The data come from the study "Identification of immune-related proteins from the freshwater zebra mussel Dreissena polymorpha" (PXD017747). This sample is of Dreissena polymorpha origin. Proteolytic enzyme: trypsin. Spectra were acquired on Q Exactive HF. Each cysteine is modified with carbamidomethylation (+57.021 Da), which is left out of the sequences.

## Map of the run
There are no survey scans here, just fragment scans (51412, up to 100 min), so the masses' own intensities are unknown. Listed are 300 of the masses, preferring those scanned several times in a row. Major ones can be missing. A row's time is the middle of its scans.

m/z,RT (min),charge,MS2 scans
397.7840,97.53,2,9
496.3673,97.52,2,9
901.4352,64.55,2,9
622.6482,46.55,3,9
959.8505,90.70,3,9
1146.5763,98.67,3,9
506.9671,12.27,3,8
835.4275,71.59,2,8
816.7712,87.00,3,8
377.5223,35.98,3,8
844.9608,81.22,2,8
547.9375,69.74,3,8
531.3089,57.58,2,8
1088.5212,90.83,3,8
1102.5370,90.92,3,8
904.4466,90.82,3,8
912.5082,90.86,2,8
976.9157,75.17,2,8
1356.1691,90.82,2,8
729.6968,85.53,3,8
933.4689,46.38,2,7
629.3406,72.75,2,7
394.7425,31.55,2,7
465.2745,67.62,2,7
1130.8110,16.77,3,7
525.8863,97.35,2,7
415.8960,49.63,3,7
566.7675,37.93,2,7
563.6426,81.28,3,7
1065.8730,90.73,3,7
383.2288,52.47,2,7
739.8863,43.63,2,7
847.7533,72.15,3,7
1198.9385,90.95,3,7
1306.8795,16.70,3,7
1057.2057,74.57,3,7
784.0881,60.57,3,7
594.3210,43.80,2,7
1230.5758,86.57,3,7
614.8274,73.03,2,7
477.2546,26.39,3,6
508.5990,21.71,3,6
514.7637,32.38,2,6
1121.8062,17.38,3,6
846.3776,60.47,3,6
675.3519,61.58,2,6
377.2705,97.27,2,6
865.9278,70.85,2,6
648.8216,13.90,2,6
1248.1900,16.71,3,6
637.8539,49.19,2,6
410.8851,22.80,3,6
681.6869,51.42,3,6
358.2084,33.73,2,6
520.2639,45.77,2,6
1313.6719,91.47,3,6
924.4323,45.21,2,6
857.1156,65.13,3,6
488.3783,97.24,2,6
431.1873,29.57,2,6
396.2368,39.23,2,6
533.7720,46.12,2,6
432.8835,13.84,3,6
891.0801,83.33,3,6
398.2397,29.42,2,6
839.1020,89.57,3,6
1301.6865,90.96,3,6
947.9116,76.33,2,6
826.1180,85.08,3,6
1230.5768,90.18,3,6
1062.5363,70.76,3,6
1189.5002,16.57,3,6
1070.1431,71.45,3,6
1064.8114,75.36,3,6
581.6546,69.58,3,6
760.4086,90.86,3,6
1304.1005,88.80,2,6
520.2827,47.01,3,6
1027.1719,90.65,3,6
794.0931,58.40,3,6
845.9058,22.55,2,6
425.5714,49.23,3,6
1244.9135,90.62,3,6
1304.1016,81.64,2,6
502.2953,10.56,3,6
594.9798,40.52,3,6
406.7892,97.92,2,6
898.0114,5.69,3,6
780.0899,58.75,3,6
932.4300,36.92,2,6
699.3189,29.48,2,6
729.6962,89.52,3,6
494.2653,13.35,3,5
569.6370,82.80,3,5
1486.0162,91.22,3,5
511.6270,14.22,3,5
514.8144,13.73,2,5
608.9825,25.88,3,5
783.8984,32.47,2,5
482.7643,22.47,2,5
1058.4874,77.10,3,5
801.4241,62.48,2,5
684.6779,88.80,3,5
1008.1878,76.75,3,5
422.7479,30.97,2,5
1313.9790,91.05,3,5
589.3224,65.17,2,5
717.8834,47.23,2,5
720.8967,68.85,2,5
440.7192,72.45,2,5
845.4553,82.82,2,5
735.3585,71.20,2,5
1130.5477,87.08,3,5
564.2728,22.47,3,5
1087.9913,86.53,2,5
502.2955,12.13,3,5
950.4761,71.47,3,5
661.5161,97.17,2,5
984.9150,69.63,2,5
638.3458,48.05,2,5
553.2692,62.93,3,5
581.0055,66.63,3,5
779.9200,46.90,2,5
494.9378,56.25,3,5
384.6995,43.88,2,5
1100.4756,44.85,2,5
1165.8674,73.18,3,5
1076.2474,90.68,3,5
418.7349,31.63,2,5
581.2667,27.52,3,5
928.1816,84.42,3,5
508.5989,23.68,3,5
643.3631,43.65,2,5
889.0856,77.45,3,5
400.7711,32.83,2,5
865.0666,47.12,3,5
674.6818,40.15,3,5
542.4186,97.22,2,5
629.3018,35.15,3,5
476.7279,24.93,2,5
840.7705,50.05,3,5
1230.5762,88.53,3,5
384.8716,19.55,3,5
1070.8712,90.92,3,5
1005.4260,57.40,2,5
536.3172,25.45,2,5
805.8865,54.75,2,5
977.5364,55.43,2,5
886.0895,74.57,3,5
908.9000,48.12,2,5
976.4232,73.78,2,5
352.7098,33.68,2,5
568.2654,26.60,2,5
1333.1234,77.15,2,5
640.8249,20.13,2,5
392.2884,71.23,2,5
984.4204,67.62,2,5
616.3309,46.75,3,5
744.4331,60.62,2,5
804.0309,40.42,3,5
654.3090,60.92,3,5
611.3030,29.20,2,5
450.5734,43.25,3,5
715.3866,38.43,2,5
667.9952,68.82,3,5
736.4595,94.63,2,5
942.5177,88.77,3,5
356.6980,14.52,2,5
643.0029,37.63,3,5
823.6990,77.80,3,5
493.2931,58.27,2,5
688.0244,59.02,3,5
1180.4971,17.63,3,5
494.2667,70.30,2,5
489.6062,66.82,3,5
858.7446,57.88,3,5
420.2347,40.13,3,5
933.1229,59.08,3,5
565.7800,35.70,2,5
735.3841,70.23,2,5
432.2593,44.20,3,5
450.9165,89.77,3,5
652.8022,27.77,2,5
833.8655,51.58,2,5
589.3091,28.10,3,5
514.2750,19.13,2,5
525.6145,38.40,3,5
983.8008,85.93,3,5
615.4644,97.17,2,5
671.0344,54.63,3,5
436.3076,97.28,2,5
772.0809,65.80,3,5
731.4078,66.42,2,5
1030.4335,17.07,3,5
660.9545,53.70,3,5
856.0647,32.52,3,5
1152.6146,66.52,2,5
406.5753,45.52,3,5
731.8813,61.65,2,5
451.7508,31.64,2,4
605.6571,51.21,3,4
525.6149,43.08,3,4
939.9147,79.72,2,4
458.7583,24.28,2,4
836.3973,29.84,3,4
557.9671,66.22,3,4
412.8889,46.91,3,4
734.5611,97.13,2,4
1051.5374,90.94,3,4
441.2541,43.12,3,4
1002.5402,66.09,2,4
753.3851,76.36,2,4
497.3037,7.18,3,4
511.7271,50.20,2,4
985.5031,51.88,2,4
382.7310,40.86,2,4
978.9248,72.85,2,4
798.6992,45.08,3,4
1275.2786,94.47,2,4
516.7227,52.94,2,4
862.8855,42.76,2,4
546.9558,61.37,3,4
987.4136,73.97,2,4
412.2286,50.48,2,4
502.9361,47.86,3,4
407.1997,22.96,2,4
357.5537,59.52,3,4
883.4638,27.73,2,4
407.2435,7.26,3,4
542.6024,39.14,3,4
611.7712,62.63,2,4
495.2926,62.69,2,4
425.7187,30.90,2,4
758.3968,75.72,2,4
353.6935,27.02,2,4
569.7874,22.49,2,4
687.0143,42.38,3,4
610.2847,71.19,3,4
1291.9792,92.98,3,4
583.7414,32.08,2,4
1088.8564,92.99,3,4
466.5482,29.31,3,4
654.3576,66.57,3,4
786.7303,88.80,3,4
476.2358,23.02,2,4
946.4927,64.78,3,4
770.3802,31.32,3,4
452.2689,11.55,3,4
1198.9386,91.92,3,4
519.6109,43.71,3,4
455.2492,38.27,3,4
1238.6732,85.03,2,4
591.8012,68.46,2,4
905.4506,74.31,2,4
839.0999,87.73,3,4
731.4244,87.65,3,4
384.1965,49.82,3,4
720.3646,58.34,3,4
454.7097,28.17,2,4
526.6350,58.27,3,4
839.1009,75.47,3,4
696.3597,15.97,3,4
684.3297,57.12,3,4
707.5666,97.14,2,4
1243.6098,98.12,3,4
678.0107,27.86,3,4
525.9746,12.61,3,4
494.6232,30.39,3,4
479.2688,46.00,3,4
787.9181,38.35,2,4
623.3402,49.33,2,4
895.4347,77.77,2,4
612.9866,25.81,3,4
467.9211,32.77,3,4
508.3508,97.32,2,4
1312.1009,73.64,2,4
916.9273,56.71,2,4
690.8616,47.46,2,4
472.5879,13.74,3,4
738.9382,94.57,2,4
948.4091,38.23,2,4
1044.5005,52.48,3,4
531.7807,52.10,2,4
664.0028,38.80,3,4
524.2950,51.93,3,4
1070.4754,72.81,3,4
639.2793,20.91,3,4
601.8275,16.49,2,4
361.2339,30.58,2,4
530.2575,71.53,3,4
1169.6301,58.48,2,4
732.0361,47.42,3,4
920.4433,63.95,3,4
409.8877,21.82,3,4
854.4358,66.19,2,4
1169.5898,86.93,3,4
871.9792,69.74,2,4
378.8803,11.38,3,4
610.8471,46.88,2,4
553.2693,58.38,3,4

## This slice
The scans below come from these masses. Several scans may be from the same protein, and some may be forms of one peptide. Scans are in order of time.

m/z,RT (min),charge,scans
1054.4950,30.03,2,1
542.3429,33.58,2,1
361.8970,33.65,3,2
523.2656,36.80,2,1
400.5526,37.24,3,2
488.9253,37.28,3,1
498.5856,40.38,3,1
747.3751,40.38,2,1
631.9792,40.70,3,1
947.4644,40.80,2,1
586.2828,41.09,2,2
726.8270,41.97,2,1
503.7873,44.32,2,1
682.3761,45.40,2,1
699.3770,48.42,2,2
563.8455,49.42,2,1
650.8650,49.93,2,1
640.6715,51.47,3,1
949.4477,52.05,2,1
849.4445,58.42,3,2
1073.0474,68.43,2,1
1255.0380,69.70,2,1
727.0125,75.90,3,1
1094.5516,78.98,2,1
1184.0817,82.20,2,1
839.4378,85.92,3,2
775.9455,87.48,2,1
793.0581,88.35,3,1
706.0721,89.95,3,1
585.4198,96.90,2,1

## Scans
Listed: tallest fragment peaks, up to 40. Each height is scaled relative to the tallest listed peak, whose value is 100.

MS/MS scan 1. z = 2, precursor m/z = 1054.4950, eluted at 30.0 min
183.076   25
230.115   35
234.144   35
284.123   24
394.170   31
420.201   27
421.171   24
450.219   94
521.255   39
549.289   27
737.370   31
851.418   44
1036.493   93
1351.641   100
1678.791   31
Explained peaks: {"1351.641": "y13", "450.219": "y4", "851.418": "y8", "234.144": "y2", "230.115": "TQ internal", "737.370": "y7", "1678.791": "y16", "549.289": "y5", "183.076": "b2-H2O", "284.123": "b3-H2O"}
Top hit: EATQAQQGDQSLNSTVSESK (highly likely, 90%)
From: Major facilitator superfamily (MFS) profile domain-containing protein (DPMN_154477, A0A9D4FNJ1)

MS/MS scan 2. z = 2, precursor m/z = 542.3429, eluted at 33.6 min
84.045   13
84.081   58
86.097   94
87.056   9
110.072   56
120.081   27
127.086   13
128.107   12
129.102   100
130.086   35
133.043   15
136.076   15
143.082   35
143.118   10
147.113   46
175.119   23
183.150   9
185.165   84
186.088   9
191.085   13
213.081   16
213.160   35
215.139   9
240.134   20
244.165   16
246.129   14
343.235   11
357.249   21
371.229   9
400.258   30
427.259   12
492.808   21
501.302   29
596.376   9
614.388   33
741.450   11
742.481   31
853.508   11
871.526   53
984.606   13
Explained peaks: {"129.102": "y1-H2O", "86.097": "imm(L/I)", "185.165": "a2", "84.081": "imm(K-NH3)", "871.526": "y8", "147.113": "y1", "130.086": "y1-NH3", "213.160": "b2", "614.388": "y6", "742.481": "y7", "400.258": "y4", "501.302": "y5", "492.808": "y9++", "84.045": "imm(E-H2O)", "984.606": "y9", "427.259": "y8-H2O++", "853.508": "y8-H2O", "343.235": "y3", "741.450": "b7", "371.229": "b7++", "215.139": "LT internal", "596.376": "y6-H2O"}
Top hit: VLEKLTGPVK (almost certain, 99%)
From: Actin-related protein 2 (DPMN_071390, A0A9D3Z2V3)

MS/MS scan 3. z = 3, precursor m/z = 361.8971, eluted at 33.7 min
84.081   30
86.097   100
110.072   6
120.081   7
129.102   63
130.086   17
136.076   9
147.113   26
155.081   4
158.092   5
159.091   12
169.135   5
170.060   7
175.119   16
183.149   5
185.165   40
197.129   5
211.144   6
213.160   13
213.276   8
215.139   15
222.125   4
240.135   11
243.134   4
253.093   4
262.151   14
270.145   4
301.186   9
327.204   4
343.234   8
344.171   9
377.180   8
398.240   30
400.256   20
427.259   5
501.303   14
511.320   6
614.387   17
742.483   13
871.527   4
The same neutral mass as scan 2, at another charge and at about the same time. Recurring here: scan 2's b2, y1, y3, y4, y5, y6, y7 and y8.
Explained peaks: {"86.097": "imm(L/I)", "129.102": "y1-H2O", "185.165": "a2", "84.081": "imm(K-NH3)", "147.113": "y1", "400.256": "y4", "614.387": "y6", "130.086": "y1-NH3", "215.139": "LT internal", "501.303": "y5", "213.160": "b2", "742.483": "y7", "343.234": "y3", "197.129": "PV internal", "169.135": "PV-CO internal", "427.259": "y8-H2O++", "155.081": "GP internal", "243.134": "LE internal", "871.527": "y8"}
Top hit: VLEKLTGPVK (almost certain, 99%)
From: Actin-related protein 2 (DPMN_071390, A0A9D3Z2V3)

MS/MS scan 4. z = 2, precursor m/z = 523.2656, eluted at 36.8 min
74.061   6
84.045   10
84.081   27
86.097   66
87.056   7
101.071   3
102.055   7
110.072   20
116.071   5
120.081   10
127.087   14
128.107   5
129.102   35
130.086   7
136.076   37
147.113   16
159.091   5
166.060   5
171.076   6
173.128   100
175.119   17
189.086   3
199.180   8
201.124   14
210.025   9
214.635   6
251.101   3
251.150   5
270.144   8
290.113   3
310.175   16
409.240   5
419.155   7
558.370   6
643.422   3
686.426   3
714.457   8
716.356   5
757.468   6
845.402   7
Explained peaks: {"173.128": "a2", "86.097": "imm(L/I)", "136.076": "imm(Y)", "129.102": "y1-H2O", "84.081": "imm(K-NH3)", "310.175": "y2", "147.113": "y1", "201.124": "b2", "84.045": "imm(E-H2O)", "102.055": "imm(E)", "130.086": "y1-NH3", "845.402": "y7", "716.356": "y6", "409.240": "y3", "251.101": "SY internal"}
Top hit: SIEGSYVYK (more likely than not, 75%)
From: Rab GDP dissociation inhibitor (DPMN_121140, A0A9D4GSZ6), if the peptide is right

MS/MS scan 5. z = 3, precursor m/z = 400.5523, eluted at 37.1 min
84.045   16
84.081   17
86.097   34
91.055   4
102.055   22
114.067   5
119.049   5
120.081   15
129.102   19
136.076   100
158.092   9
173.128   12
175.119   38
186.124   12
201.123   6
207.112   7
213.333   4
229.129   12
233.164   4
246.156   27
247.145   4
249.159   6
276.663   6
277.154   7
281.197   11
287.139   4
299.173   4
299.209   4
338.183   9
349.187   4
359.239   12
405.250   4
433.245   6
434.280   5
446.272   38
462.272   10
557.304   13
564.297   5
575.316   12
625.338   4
Explained peaks: {"136.076": "imm(Y)", "446.272": "y4", "175.119": "y1", "86.097": "imm(L/I)", "246.156": "y2", "102.055": "imm(E)", "84.081": "imm(K-NH3)", "84.045": "imm(E-H2O)", "557.304": "y5-H2O", "173.128": "SL-CO internal", "229.129": "y2-NH3", "359.239": "y3", "186.124": "b2", "575.316": "y5", "281.197": "b3-H2O", "462.272": "b4", "158.092": "y1-NH3", "277.154": "LY internal", "201.123": "SL internal", "249.159": "LY-CO internal", "299.209": "b3", "625.338": "b5", "405.250": "KLY internal"}
Top hit: GKLYYESLAR (almost certain, 99%)
From: Rab GDP dissociation inhibitor (DPMN_121140, A0A9D4GSZ6)

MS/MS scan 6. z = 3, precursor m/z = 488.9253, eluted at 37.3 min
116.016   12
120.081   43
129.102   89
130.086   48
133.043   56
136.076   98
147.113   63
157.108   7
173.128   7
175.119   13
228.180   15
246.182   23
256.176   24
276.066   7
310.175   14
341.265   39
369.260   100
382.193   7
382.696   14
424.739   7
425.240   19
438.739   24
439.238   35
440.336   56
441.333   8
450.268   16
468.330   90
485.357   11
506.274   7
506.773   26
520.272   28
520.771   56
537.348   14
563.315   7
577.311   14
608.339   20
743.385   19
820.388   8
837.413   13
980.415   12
Explained peaks: {"369.260": "b3", "468.330": "b4", "129.102": "y1-H2O", "147.113": "y1", "440.336": "a4", "133.043": "imm(C(cam))", "130.086": "y1-NH3", "120.081": "b2-NH3++", "341.265": "a3", "256.176": "b2", "246.182": "y2", "608.339": "y6", "743.385": "b6", "450.268": "y4", "228.180": "a2", "837.413": "y8", "980.415": "y9-NH3", "820.388": "y8-NH3", "276.066": "CD internal"}
Top hit: RVIVCDNGTGFVK (almost certain, 99%)
From: Actin-related protein 2 (DPMN_071390, A0A9D3Z2V3)

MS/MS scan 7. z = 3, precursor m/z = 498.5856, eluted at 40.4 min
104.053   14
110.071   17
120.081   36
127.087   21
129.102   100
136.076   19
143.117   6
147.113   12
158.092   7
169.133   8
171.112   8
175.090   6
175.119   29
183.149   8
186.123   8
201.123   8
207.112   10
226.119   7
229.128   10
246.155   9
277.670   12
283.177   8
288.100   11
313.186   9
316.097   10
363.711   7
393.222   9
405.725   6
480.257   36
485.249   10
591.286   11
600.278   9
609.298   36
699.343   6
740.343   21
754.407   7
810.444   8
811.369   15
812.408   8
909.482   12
Explained peaks: {"609.298": "y5", "480.257": "y4", "120.081": "imm(F)", "175.119": "y1", "740.343": "y6", "811.369": "y7", "104.053": "imm(M)", "591.286": "y5-H2O", "229.128": "y2-NH3", "246.155": "y2", "393.222": "y3", "171.112": "a2", "186.123": "GK internal", "283.177": "PGK internal", "158.092": "y1-NH3", "754.407": "b8"}
Top hit: TPGKEAVAMESFAR (almost certain, 99%)
From: CCT-beta (DPMN_052626, A0A9D4CLM0)

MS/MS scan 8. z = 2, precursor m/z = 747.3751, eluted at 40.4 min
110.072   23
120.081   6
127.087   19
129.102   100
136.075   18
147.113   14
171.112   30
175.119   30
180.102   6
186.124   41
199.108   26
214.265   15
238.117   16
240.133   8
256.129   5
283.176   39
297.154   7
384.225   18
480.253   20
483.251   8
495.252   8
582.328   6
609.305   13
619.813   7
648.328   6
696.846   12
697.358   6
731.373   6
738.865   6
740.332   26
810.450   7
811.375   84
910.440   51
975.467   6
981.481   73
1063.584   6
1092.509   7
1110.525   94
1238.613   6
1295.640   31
Same neutral mass as scan 7, at another charge and at about the same time. Recurring here: scan 7's y1, y4, y5, y6 and y7.
Explained peaks: {"1110.525": "y10", "811.375": "y7", "981.481": "y9", "910.440": "y8", "186.124": "GK internal", "283.176": "PGK internal", "1295.640": "y12", "175.119": "y1", "171.112": "a2", "740.332": "y6", "199.108": "b2", "480.253": "y4", "384.225": "b4", "238.117": "b3-H2O", "609.305": "y5", "696.846": "y13++", "495.252": "b5-H2O", "1092.509": "y10-H2O", "619.813": "y11++", "120.081": "imm(F)", "648.328": "y12++", "1238.613": "y11", "582.328": "PGKEAV internal", "738.865": "prec-NH3++", "256.129": "b3"}
Top hit: TPGKEAVAMESFAR (almost certain, 99%)
From: CCT-beta (DPMN_052626, A0A9D4CLM0)

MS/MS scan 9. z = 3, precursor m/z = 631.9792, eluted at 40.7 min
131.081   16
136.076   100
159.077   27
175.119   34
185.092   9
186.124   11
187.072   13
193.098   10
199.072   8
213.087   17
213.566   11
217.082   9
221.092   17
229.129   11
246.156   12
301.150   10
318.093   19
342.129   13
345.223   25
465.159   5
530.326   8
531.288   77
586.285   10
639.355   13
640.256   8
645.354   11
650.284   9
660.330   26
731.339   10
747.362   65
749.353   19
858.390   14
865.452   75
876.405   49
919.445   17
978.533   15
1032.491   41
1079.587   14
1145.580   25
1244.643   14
Explained peaks: {"136.076": "imm(Y)", "531.288": "y5", "747.362": "y7", "876.405": "y8", "1032.491": "y10", "175.119": "y1", "159.077": "GE-CO internal", "660.330": "y6", "1145.580": "y11", "345.223": "y3", "749.353": "b7", "221.092": "b2", "919.445": "b9", "858.390": "y8-H2O", "1244.643": "y12", "187.072": "GE internal", "246.156": "y2", "229.129": "y2-NH3", "186.124": "GK internal", "193.098": "a2", "301.150": "DGK internal", "731.339": "b7-H2O", "217.082": "ES internal", "650.284": "b6", "199.072": "ES-H2O internal", "465.159": "b4"}
Top hit: YGEDGKVIGVESEGEVAR (almost certain, 99%)
From: Rab GDP dissociation inhibitor (DPMN_121140, A0A9D4GSZ6)

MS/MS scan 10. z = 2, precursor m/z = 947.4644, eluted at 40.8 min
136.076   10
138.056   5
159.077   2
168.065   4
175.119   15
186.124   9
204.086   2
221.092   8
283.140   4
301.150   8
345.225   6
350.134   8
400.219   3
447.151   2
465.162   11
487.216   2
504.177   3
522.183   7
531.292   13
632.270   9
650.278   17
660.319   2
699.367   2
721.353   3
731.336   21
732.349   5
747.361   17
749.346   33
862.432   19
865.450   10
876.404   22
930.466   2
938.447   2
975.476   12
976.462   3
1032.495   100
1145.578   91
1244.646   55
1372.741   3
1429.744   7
The same neutral mass as scan 9, at another charge and at about the same time. The peaks in common include scan 9's y1, y3, y5, y7, y8, y10, y11 and y12.
Explained peaks: {"1032.495": "y10", "1145.578": "y11", "1244.646": "y12", "749.346": "b7", "876.404": "y8", "731.336": "b7-H2O", "862.432": "b8", "650.278": "b6", "747.361": "y7", "175.119": "y1", "531.292": "y5", "975.476": "y9", "465.162": "b4", "136.076": "imm(Y)", "632.270": "b6-H2O", "186.124": "GK internal", "221.092": "b2", "350.134": "b3", "301.150": "DGK internal", "522.183": "b5", "345.225": "y3", "721.353": "a7", "1372.741": "y13", "400.219": "DGKV internal", "504.177": "b5-H2O", "447.151": "b4-H2O"}
Top hit: YGEDGKVIGVESEGEVAR (almost certain, 99%)
From: Rab GDP dissociation inhibitor (DPMN_121140, A0A9D4GSZ6)

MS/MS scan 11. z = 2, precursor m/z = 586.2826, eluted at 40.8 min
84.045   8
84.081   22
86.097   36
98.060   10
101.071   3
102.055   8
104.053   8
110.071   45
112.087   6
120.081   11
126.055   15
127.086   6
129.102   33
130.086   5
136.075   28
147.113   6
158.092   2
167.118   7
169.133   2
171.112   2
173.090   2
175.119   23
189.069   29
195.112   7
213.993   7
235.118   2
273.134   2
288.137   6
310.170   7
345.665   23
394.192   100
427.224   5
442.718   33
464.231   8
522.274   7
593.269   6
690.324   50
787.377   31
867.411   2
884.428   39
Explained peaks: {"394.192": "y7++", "690.324": "y6", "884.428": "y8", "442.718": "y8++", "787.377": "y7", "189.069": "b2", "345.665": "y6++", "175.119": "y1", "464.231": "y4", "102.055": "imm(E)", "84.045": "imm(E-H2O)", "104.053": "imm(M)", "195.112": "PP internal", "167.118": "PP-CO internal", "593.269": "y5", "112.087": "imm(R-NH3)", "288.137": "b3", "158.092": "y1-NH3"}
Top hit: MGVPPPETMGR (almost certain, 99%)
From: Rab GDP dissociation inhibitor (DPMN_121140, A0A9D4GSZ6)

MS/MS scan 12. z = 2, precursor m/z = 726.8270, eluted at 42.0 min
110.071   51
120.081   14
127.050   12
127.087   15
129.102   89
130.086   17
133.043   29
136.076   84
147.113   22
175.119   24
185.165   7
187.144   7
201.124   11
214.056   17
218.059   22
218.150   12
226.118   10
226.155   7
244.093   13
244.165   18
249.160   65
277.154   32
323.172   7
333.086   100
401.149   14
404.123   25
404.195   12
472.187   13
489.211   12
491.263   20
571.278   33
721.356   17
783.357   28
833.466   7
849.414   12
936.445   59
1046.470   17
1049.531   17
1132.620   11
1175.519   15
Explained peaks: {"333.086": "b3", "129.102": "y1-H2O", "936.445": "y8", "133.043": "a1", "404.123": "b4", "218.059": "b2", "147.113": "y1", "491.263": "y4", "130.086": "y1-NH3", "721.356": "y6", "1049.531": "y9", "244.093": "GDA internal", "218.150": "y2", "849.414": "y7", "201.124": "y2-NH3"}
Top hit: CGDALSQTECLAK (almost certain, 99%)
From: Major facilitator superfamily (MFS) profile domain-containing protein (DPMN_154477, A0A9D4FNJ1)

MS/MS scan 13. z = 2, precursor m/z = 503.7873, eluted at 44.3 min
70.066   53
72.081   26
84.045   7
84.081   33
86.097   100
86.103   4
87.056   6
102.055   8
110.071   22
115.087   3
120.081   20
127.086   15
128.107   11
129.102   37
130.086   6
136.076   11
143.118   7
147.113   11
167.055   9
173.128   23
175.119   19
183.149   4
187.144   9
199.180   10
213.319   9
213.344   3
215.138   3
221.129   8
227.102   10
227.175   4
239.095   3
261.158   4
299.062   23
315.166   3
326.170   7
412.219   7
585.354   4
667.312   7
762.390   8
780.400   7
Explained peaks: no ion series assigned
Top hit: no reliable match

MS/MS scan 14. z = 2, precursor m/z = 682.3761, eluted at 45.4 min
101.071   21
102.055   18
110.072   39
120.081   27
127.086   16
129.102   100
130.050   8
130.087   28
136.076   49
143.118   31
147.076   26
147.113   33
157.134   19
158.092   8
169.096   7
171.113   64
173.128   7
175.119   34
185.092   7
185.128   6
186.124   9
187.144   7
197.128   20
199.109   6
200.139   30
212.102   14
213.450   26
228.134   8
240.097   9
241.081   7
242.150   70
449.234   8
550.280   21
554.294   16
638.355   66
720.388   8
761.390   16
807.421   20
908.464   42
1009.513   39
Explained peaks: {"129.102": "y1-H2O", "242.150": "b3", "171.113": "b2", "908.464": "y9", "1009.513": "y10", "147.113": "y1", "143.118": "a2", "130.087": "y1-NH3", "550.280": "y5", "807.421": "y8", "720.388": "y7", "449.234": "y4"}
Top hit: GLALTTSAVTNTSK (almost certain, 99%)
From: SEC7 domain-containing protein (DPMN_005176, A0A9D4RWK6)

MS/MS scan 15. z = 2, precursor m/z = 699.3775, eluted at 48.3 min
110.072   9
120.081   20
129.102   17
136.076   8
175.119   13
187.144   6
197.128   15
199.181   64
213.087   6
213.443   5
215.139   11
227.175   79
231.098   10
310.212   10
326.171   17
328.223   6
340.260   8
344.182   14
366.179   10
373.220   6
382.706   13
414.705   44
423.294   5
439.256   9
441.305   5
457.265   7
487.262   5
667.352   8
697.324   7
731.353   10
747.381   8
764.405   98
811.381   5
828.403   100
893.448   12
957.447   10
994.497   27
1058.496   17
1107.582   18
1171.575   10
Explained peaks: {"828.403": "y7", "764.405": "y7-CH4SO", "227.175": "b2", "199.181": "a2", "414.705": "y7++", "994.497": "y9-CH4SO", "1107.582": "y10-CH4SO", "326.171": "LTE-H2O internal", "1058.496": "y9", "197.128": "LT-H2O internal", "344.182": "LTE internal", "175.119": "y1", "382.706": "y7-CH4SO++", "893.448": "y8-CH4SO", "215.139": "LT internal", "957.447": "y8", "731.353": "y6", "231.098": "TE internal", "366.179": "y6++", "1171.575": "y10", "310.212": "LLT-H2O internal", "340.260": "b3", "667.352": "y6-CH4SO", "457.265": "LLTE internal", "213.087": "TE-H2O internal", "328.223": "LLT internal", "373.220": "y3", "187.144": "LT-CO internal", "487.262": "y4", "423.294": "b4-H2O", "811.381": "y7-NH3", "441.305": "b4"}
Top hit: ILLTEPPM[Oxidation]NPTR (almost certain, 99%)
From: Actin-related protein 2 (DPMN_071390, A0A9D3Z2V3)

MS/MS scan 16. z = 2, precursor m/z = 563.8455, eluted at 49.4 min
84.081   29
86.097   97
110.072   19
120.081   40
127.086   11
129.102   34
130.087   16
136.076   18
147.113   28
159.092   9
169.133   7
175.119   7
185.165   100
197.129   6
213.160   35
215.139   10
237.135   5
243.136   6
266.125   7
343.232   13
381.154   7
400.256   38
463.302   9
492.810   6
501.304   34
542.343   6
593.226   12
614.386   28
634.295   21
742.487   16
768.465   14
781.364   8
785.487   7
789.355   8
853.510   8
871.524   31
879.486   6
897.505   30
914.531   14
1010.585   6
Against scan 2, the neutral mass is about 43.01 Da heavier. Recurring here: that scan's b2, y1, y3, y4, y5 and y6. Moved by the same mass: scan 2's y7 to 785.487, y8 to 914.531.
Explained peaks: {"185.165": "a2", "86.097": "imm(L/I)", "400.256": "y4", "213.160": "b2", "501.304": "y5", "129.102": "y1-H2O", "897.505": "y8-NH3", "84.081": "imm(K-NH3)", "614.386": "y6", "147.113": "y1", "130.087": "y1-NH3", "914.531": "y8", "768.465": "y7-NH3", "343.232": "y3", "215.139": "LT internal", "169.133": "PV-CO internal", "785.487": "y7", "1010.585": "y9-NH3", "243.136": "LE internal", "197.129": "PV internal"}
Top hit: VLEK[Carbamyl]LTGPVK (highly likely, 90%)
From: Actin-related protein 2 (DPMN_071390, A0A9D3Z2V3)

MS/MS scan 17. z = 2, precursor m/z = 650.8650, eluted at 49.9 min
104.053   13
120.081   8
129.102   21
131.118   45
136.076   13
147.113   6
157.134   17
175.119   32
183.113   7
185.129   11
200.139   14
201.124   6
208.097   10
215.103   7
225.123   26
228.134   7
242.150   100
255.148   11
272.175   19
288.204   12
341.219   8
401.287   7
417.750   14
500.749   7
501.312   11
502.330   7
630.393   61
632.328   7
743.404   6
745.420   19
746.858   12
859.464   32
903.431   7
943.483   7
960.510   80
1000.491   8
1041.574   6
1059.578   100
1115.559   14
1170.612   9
Explained peaks: {"242.150": "b2", "1059.578": "y10", "960.510": "y9", "630.393": "y6", "859.464": "y8", "175.119": "y1", "225.123": "b2-NH3", "745.420": "y7", "200.139": "QV-CO internal", "288.204": "y2", "1170.612": "y11-NH3", "341.219": "b3", "502.330": "y4", "401.287": "y3", "943.483": "y9-NH3", "228.134": "QV internal", "183.113": "VT-H2O internal", "201.124": "VT internal", "1041.574": "y10-H2O"}
Top hit: IQVTNDGATILR (almost certain, 99%)
From: CCT-beta (DPMN_052626, A0A9D4CLM0)

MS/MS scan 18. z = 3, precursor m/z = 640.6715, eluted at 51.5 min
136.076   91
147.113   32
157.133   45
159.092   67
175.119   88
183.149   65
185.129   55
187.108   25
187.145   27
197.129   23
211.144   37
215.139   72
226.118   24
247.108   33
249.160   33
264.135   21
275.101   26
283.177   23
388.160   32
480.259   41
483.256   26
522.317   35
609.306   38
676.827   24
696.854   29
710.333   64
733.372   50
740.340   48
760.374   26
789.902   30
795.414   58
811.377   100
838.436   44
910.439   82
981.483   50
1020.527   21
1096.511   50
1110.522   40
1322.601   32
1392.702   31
Compared with scan 8, this peptide measures about 426.26 Da heavier. The peaks in common include that scan's y4, y5, y6, y7, y8, y9, y10 and y13++.
Explained peaks: {"811.377": "y7", "175.119": "y1", "910.439": "y8", "185.129": "b2", "981.483": "y9", "740.340": "y6", "157.133": "a2", "480.259": "y4", "1110.522": "y10", "609.306": "y5", "1392.702": "y13", "696.854": "y13++", "483.256": "PGKEA internal", "283.177": "PGK internal"}
Top hit: LAAK[Carbamyl]TPGKEAVAMESFAR (highly likely, 85%)
From: CCT-beta (DPMN_052626, A0A9D4CLM0)

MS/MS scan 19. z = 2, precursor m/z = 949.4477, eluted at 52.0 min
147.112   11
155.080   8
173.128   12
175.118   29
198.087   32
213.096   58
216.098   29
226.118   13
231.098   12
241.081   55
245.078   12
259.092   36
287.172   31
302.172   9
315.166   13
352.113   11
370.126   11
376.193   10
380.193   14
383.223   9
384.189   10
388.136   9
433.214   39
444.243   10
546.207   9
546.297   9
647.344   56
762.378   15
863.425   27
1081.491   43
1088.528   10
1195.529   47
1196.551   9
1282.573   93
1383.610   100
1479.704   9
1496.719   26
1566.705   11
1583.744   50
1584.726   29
Explained peaks: {"1383.610": "y13", "1282.573": "y12", "647.344": "y6", "1583.744": "y15", "1195.529": "y11", "1081.491": "y10", "433.214": "y4", "198.087": "b3-H2O", "287.172": "a4", "216.098": "b3", "175.118": "y1", "863.425": "y8", "1496.719": "y14", "762.378": "y7", "315.166": "b4", "1566.705": "y15-NH3", "384.189": "b5-H2O", "376.193": "y3", "546.297": "y5", "302.172": "SLT internal"}
Top hit: ASGVSLTSNMSTDTLGSNR (almost certain, 99%)
From: SEC7 domain-containing protein (DPMN_005176, A0A9D4RWK6)

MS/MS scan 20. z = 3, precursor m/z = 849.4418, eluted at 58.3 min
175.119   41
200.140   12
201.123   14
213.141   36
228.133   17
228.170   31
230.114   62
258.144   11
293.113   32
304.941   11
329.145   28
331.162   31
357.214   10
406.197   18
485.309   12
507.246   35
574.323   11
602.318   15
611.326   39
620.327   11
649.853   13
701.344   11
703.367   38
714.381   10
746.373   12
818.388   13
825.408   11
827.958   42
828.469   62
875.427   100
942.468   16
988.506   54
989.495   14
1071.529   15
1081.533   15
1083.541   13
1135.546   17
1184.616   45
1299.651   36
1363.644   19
Explained peaks: {"875.427": "y8", "988.506": "y9", "175.119": "y1", "703.367": "y6", "1299.651": "y12-CH4SO", "329.145": "VND internal", "1363.644": "y12", "1135.546": "y10", "649.853": "b12++", "818.388": "y7", "485.309": "b5", "746.373": "y13++", "258.144": "b3", "574.323": "y5", "714.381": "b7", "357.214": "IKD internal"}
Top hit: SAVKVNDVEIKDIM[Oxidation]IGDEASQLR (almost certain, 99%)
From: Actin-related protein 2 (DPMN_071390, A0A9D3Z2V3)

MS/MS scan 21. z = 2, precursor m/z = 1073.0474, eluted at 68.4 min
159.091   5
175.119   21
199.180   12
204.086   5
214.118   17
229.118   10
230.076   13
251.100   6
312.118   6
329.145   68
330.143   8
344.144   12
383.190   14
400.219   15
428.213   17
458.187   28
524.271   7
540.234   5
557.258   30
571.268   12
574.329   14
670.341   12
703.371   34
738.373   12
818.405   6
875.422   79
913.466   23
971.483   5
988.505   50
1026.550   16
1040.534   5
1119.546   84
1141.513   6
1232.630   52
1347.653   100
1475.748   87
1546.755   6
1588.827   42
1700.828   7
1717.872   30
Relative to scan 20, this peptide measures about 401.22 Da lighter. Recurring here: that scan's y1, y5, y6, y7, y8 and y9.
Explained peaks: {"1347.653": "y12", "1475.748": "y13", "1119.546": "y10", "875.422": "y8", "329.145": "b3", "1232.630": "y11", "988.505": "y9", "1588.827": "y14", "703.371": "y6", "557.258": "b5", "1717.872": "y15", "458.187": "NDVE internal", "913.466": "b8", "175.119": "y1", "214.118": "b2", "428.213": "b4", "1026.550": "b9", "400.219": "a4", "574.329": "y5", "230.076": "ND internal", "738.373": "y13++", "344.144": "DVE internal", "670.341": "b6", "229.118": "VE internal", "312.118": "b3-NH3", "818.405": "y7", "540.234": "b5-NH3", "971.483": "y9-NH3"}
Top hit: VNDVEIKDIMIGDEASQLR (almost certain, 99%)
From: Actin-related protein 2 (DPMN_071390, A0A9D3Z2V3)

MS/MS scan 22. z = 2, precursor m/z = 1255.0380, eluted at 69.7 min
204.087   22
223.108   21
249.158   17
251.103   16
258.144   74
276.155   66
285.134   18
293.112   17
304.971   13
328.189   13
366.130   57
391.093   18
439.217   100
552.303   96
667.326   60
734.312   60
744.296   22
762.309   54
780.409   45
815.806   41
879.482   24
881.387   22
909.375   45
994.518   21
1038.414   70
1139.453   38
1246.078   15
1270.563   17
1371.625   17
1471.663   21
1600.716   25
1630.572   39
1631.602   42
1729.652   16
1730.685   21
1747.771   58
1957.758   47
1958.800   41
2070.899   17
Explained peaks: {"439.217": "y3", "552.303": "y4", "258.144": "y2-H2O", "1038.414": "b9", "276.155": "y2", "734.312": "a7", "667.326": "y5", "1747.771": "y14", "366.130": "b3", "762.309": "b7", "1957.758": "b17", "780.409": "y6", "909.375": "b8", "815.806": "b14++", "1630.572": "b14", "1139.453": "b10", "1600.716": "y13", "879.482": "y7", "744.296": "b7-H2O", "223.108": "a2", "994.518": "y8", "1471.663": "y12", "285.134": "HF internal", "391.093": "CDD internal", "293.112": "YE internal", "2070.899": "b18", "251.103": "b2", "1729.652": "b15", "328.189": "DVL internal"}
Top hit: SYDATSHFETTCDDVLDLYEK (almost certain, 99%)
From: Rab GDP dissociation inhibitor (DPMN_121140, A0A9D4GSZ6)

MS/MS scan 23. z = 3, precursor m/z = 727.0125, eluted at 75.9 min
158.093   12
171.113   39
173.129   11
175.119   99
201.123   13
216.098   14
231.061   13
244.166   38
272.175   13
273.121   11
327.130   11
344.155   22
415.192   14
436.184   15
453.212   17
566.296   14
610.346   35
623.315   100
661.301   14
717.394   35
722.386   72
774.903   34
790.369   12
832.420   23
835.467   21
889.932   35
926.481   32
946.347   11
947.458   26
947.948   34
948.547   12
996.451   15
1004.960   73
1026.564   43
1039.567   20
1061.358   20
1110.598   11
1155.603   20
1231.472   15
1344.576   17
Explained peaks: {"623.315": "y5", "175.119": "y1", "1004.960": "y17++", "722.386": "y6", "171.113": "b2", "610.346": "y10++", "889.932": "y15++", "717.394": "y12++", "774.903": "y13++", "947.458": "y16++", "832.420": "y14++", "835.467": "y7", "453.212": "y3", "1344.576": "b12", "436.184": "y3-NH3", "1231.472": "b11", "996.451": "y17-NH3++", "566.296": "y4", "231.061": "DD internal", "158.093": "y1-NH3", "948.547": "y8", "273.121": "y2-NH3"}
Top hit: GIDDDDDVDRDLLVGIYDR (almost certain, 99%)
From: SEC7 domain-containing protein (DPMN_005176, A0A9D4RWK6)

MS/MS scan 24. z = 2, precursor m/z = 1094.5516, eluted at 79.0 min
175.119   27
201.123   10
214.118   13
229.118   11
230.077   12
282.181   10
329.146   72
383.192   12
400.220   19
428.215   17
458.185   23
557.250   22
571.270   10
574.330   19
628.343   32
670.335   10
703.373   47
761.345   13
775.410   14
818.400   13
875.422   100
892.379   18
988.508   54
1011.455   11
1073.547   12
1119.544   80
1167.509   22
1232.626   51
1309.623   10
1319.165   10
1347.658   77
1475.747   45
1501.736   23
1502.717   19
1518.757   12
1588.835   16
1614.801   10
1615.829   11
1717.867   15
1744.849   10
Against scan 21, this peptide measures about 43.01 Da heavier. The peaks in common include that scan's y5, y6, y7, y8, y9, y10, y11 and y12. Moved by the same mass: that scan's y13 to 1518.757.
Explained peaks: {"875.422": "y8", "1119.544": "y10", "1347.658": "y12", "329.146": "b3", "988.508": "y9", "1232.626": "y11", "703.373": "y6", "175.119": "y1", "458.185": "NDVE internal", "1501.736": "y13-NH3", "400.220": "a4", "574.330": "y5", "428.215": "b4", "818.400": "y7", "214.118": "b2", "1518.757": "y13", "230.077": "ND internal", "229.118": "VE internal", "201.123": "VE-CO internal", "1614.801": "y14-NH3", "670.335": "b6"}
Top hit: VNDVEIK[Carbamyl]DIMIGDEASQLR (highly likely, 90%)
From: Actin-related protein 2 (DPMN_071390, A0A9D3Z2V3)

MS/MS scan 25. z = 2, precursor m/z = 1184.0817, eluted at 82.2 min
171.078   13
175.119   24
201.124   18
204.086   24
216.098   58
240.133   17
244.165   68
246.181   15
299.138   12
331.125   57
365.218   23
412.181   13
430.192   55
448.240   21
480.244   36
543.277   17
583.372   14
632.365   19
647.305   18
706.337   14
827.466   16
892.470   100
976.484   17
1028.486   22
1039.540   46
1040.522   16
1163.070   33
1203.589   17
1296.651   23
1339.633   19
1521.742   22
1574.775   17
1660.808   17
Explained peaks: {"892.470": "y8", "216.098": "b2", "331.125": "b3", "430.192": "b4", "1039.540": "y9", "448.240": "y4", "632.365": "y6", "647.305": "PYAISD internal", "201.124": "IS internal", "543.277": "b5", "1660.808": "y15", "246.181": "y2", "706.337": "b6", "412.181": "b4-H2O"}
Top hit: NTDVLYSAATQYFPYAISDVK isolated at M+1 (almost certain, 98%)
From: Iron-binding zinc finger CDGSH type domain-containing protein (DPMN_042799, A0A9D4D1L4)

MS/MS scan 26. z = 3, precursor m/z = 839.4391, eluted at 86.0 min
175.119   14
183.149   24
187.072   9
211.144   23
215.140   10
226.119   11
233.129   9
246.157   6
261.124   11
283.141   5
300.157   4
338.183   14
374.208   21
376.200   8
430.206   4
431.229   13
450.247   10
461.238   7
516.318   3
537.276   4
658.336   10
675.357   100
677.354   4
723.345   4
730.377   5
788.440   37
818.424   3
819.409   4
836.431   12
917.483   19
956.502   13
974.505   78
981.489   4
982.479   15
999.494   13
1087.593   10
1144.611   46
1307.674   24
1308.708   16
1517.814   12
Explained peaks: {"675.357": "y6", "974.505": "y9", "1144.611": "y11", "788.440": "y7", "183.149": "PL-CO internal", "1307.674": "y12", "211.144": "PL internal", "374.208": "PYL internal", "917.483": "y8", "338.183": "y6++", "175.119": "y1", "956.502": "y9-H2O", "999.494": "b8", "431.229": "PLYG internal", "836.431": "b7", "1517.814": "y14", "261.124": "PY internal", "226.119": "PQ internal", "658.336": "y6-NH3", "450.247": "y4", "1087.593": "y10", "233.129": "PY-CO internal", "187.072": "GE internal", "376.200": "b3", "461.238": "SPYL internal", "246.157": "y2", "283.141": "PQG internal", "430.206": "PQGF internal", "819.409": "b7-NH3", "981.489": "b8-H2O", "723.345": "b6", "300.157": "LGE internal", "818.424": "b7-H2O"}
Top hit: FGK[Carbamyl]SPYLYPLYGLGELPQGFAR (highly likely, 85%); else [Carbamyl]-FGKSPYLYPLYGLGELPQGFAR (less likely, 5%)
Positional isomers that this scan does not fully resolve.
From: Rab GDP dissociation inhibitor (DPMN_121140, A0A9D4GSZ6)

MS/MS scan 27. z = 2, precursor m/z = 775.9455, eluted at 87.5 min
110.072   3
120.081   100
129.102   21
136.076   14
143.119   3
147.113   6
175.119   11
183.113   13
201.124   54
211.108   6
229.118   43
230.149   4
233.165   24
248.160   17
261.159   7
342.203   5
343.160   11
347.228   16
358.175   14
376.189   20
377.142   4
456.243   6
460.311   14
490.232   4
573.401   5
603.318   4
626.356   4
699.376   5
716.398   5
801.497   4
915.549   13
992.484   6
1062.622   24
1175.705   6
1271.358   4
Explained peaks: {"120.081": "imm(F)", "201.124": "a2", "229.118": "b2", "1062.622": "y9", "233.165": "FL-CO internal", "129.102": "y1-H2O", "376.189": "b3", "248.160": "y2", "347.228": "y3", "358.175": "b3-H2O", "460.311": "y4", "915.549": "y8", "343.160": "NDL internal", "261.159": "FL internal", "147.113": "y1", "211.108": "b2-H2O", "1175.705": "y10", "456.243": "NDLL internal", "342.203": "DLL internal", "573.401": "y5", "377.142": "FND internal", "801.497": "y7", "230.149": "y2-H2O", "490.232": "LFND internal"}
Top hit: EVFLFNDLLLVTK (almost certain, 99%)
From: SEC7 domain-containing protein (DPMN_005176, A0A9D4RWK6)

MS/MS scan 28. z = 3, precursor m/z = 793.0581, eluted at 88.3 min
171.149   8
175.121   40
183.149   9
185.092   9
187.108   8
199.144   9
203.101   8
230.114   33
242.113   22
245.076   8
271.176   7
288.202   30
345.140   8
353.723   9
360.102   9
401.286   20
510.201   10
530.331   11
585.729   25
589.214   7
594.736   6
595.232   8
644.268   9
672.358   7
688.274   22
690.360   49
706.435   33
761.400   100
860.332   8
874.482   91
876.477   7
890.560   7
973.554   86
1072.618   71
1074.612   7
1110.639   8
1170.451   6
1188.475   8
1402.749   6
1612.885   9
Explained peaks: {"761.400": "y6", "874.482": "y7", "973.554": "y8", "1072.618": "y9", "690.360": "y5", "175.121": "y1", "230.114": "b2", "288.202": "y2", "688.274": "b6", "401.286": "y3", "530.331": "y4", "185.092": "TT-H2O internal", "360.102": "DDE internal", "199.144": "VV internal", "860.332": "b8", "203.101": "TT internal", "345.140": "b3", "245.076": "DE internal", "1188.475": "b12-H2O", "187.108": "SV internal", "171.149": "VV-CO internal", "589.214": "b5", "672.358": "y5-H2O", "271.176": "y2-NH3"}
Top hit: TQDDEVGDGTTSVVVLACELLR (almost certain, 99%)
From: CCT-beta (DPMN_052626, A0A9D4CLM0)

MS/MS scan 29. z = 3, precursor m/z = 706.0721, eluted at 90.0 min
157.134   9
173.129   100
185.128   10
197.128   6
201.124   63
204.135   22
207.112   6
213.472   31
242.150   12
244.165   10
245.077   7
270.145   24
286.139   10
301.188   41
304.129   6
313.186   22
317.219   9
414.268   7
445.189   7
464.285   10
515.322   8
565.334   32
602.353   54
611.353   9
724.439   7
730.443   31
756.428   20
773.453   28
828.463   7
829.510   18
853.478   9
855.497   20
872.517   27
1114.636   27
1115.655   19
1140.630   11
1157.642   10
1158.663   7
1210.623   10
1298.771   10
Explained peaks: {"173.129": "a2", "201.124": "b2", "602.353": "y6", "301.188": "y3", "773.453": "y7", "872.517": "y8", "270.145": "b3-H2O", "313.186": "GAIA internal", "756.428": "y7-NH3", "855.497": "y8-NH3", "242.150": "GAI internal", "1140.630": "y11-NH3", "185.128": "AI internal", "286.139": "IGD internal", "244.165": "y2", "1157.642": "y11", "157.134": "AI-CO internal", "515.322": "y5", "414.268": "y4", "828.463": "b9-H2O"}
Top hit: LSSFVGAIAIGDLVK[Carbamyl]STLGPK (about even, 40%)
From: CCT-beta (DPMN_052626, A0A9D4CLM0), if the peptide is right

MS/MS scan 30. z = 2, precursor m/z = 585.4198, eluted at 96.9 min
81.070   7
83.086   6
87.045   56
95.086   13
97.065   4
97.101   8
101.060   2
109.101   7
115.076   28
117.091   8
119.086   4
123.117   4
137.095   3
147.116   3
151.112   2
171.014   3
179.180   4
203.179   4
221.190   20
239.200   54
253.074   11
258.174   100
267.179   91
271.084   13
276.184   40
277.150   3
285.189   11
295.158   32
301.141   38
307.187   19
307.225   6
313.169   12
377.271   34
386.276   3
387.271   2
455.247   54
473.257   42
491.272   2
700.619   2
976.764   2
Explained peaks: no ion series assigned
Top hit: unidentified

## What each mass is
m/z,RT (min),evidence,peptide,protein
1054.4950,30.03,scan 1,EATQAQQGDQSLNSTVSESK,Major facilitator superfamily (MFS) profile domain-containing protein (A0A9D4FNJ1)
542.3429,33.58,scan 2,VLEKLTGPVK,Actin-related protein 2 (A0A9D3Z2V3)
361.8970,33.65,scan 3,VLEKLTGPVK,Actin-related protein 2 (A0A9D3Z2V3)
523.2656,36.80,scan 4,SIEGSYVYK (uncertain),"Rab GDP dissociation inhibitor (A0A9D4GSZ6), if the peptide is right"
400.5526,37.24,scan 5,GKLYYESLAR,Rab GDP dissociation inhibitor (A0A9D4GSZ6)
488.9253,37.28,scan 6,RVIVCDNGTGFVK,Actin-related protein 2 (A0A9D3Z2V3)
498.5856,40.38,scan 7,TPGKEAVAMESFAR,CCT-beta (A0A9D4CLM0)
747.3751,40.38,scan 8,TPGKEAVAMESFAR,CCT-beta (A0A9D4CLM0)
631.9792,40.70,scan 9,YGEDGKVIGVESEGEVAR,Rab GDP dissociation inhibitor (A0A9D4GSZ6)
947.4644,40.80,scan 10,YGEDGKVIGVESEGEVAR,Rab GDP dissociation inhibitor (A0A9D4GSZ6)
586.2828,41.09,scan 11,MGVPPPETMGR,Rab GDP dissociation inhibitor (A0A9D4GSZ6)
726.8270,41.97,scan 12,CGDALSQTECLAK,Major facilitator superfamily (MFS) profile domain-containing protein (A0A9D4FNJ1)
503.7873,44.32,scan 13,unknown,-
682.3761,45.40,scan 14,GLALTTSAVTNTSK,SEC7 domain-containing protein (A0A9D4RWK6)
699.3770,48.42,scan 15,ILLTEPPM[Oxidation]NPTR,Actin-related protein 2 (A0A9D3Z2V3)
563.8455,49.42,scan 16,VLEK[Carbamyl]LTGPVK,Actin-related protein 2 (A0A9D3Z2V3)
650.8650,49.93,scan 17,IQVTNDGATILR,CCT-beta (A0A9D4CLM0)
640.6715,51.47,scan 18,LAAK[Carbamyl]TPGKEAVAMESFAR,CCT-beta (A0A9D4CLM0)
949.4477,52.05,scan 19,ASGVSLTSNMSTDTLGSNR,SEC7 domain-containing protein (A0A9D4RWK6)
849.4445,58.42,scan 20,SAVKVNDVEIKDIM[Oxidation]IGDEASQLR,Actin-related protein 2 (A0A9D3Z2V3)
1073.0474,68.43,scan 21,VNDVEIKDIMIGDEASQLR,Actin-related protein 2 (A0A9D3Z2V3)
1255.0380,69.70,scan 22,SYDATSHFETTCDDVLDLYEK,Rab GDP dissociation inhibitor (A0A9D4GSZ6)
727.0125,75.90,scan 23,GIDDDDDVDRDLLVGIYDR,SEC7 domain-containing protein (A0A9D4RWK6)
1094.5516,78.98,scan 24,VNDVEIK[Carbamyl]DIMIGDEASQLR,Actin-related protein 2 (A0A9D3Z2V3)
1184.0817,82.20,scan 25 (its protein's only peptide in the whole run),NTDVLYSAATQYFPYAISDVK isolated at M+1,Iron-binding zinc finger CDGSH type domain-containing protein (A0A9D4D1L4) (rests on one peptide)
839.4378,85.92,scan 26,FGK[Carbamyl]SPYLYPLYGLGELPQGFAR (site uncertain),Rab GDP dissociation inhibitor (A0A9D4GSZ6)
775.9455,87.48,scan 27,EVFLFNDLLLVTK,SEC7 domain-containing protein (A0A9D4RWK6)
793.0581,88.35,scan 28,TQDDEVGDGTTSVVVLACELLR,CCT-beta (A0A9D4CLM0)
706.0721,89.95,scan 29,LSSFVGAIAIGDLVK[Carbamyl]STLGPK (only a guess),"CCT-beta (A0A9D4CLM0), if the peptide is right"
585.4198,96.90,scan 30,unknown,-

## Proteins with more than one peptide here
- Scans 1 and 12: 2 peptides of Major facilitator superfamily (MFS) profile domain-containing protein (DPMN_154477, A0A9D4FNJ1). These scans cover residues 99-111 and 288-307 of its 545 residues.
- Scans 2, 3, 6, 15, 16, 20, 21 and 24: 5 peptides of Actin-related protein 2 (DPMN_071390, A0A9D3Z2V3). These scans cover residues 7-19, 43-65, 107-118 and 385-394 of its 394 residues.
- Scans 5, 9, 10, 11, 22 and 26: 5 peptides of Rab GDP dissociation inhibitor (DPMN_121140, A0A9D4GSZ6). These scans cover residues 58-68, 209-240, 260-277 and 404-424 of its 443 residues. Scan 4 may belong here too.
- Scans 7, 8, 17, 18 and 28: 4 peptides of CCT-beta (DPMN_052626, A0A9D4CLM0). These scans cover residues 59-70, 88-109 and 349-366 of its 460 residues. Scan 29 may belong here too.
- Scans 14, 19, 23 and 27: 4 peptides of SEC7 domain-containing protein (DPMN_005176, A0A9D4RWK6). These scans cover residues 459-477, 818-836, 898-910 and 1097-1110 of its 1136 residues.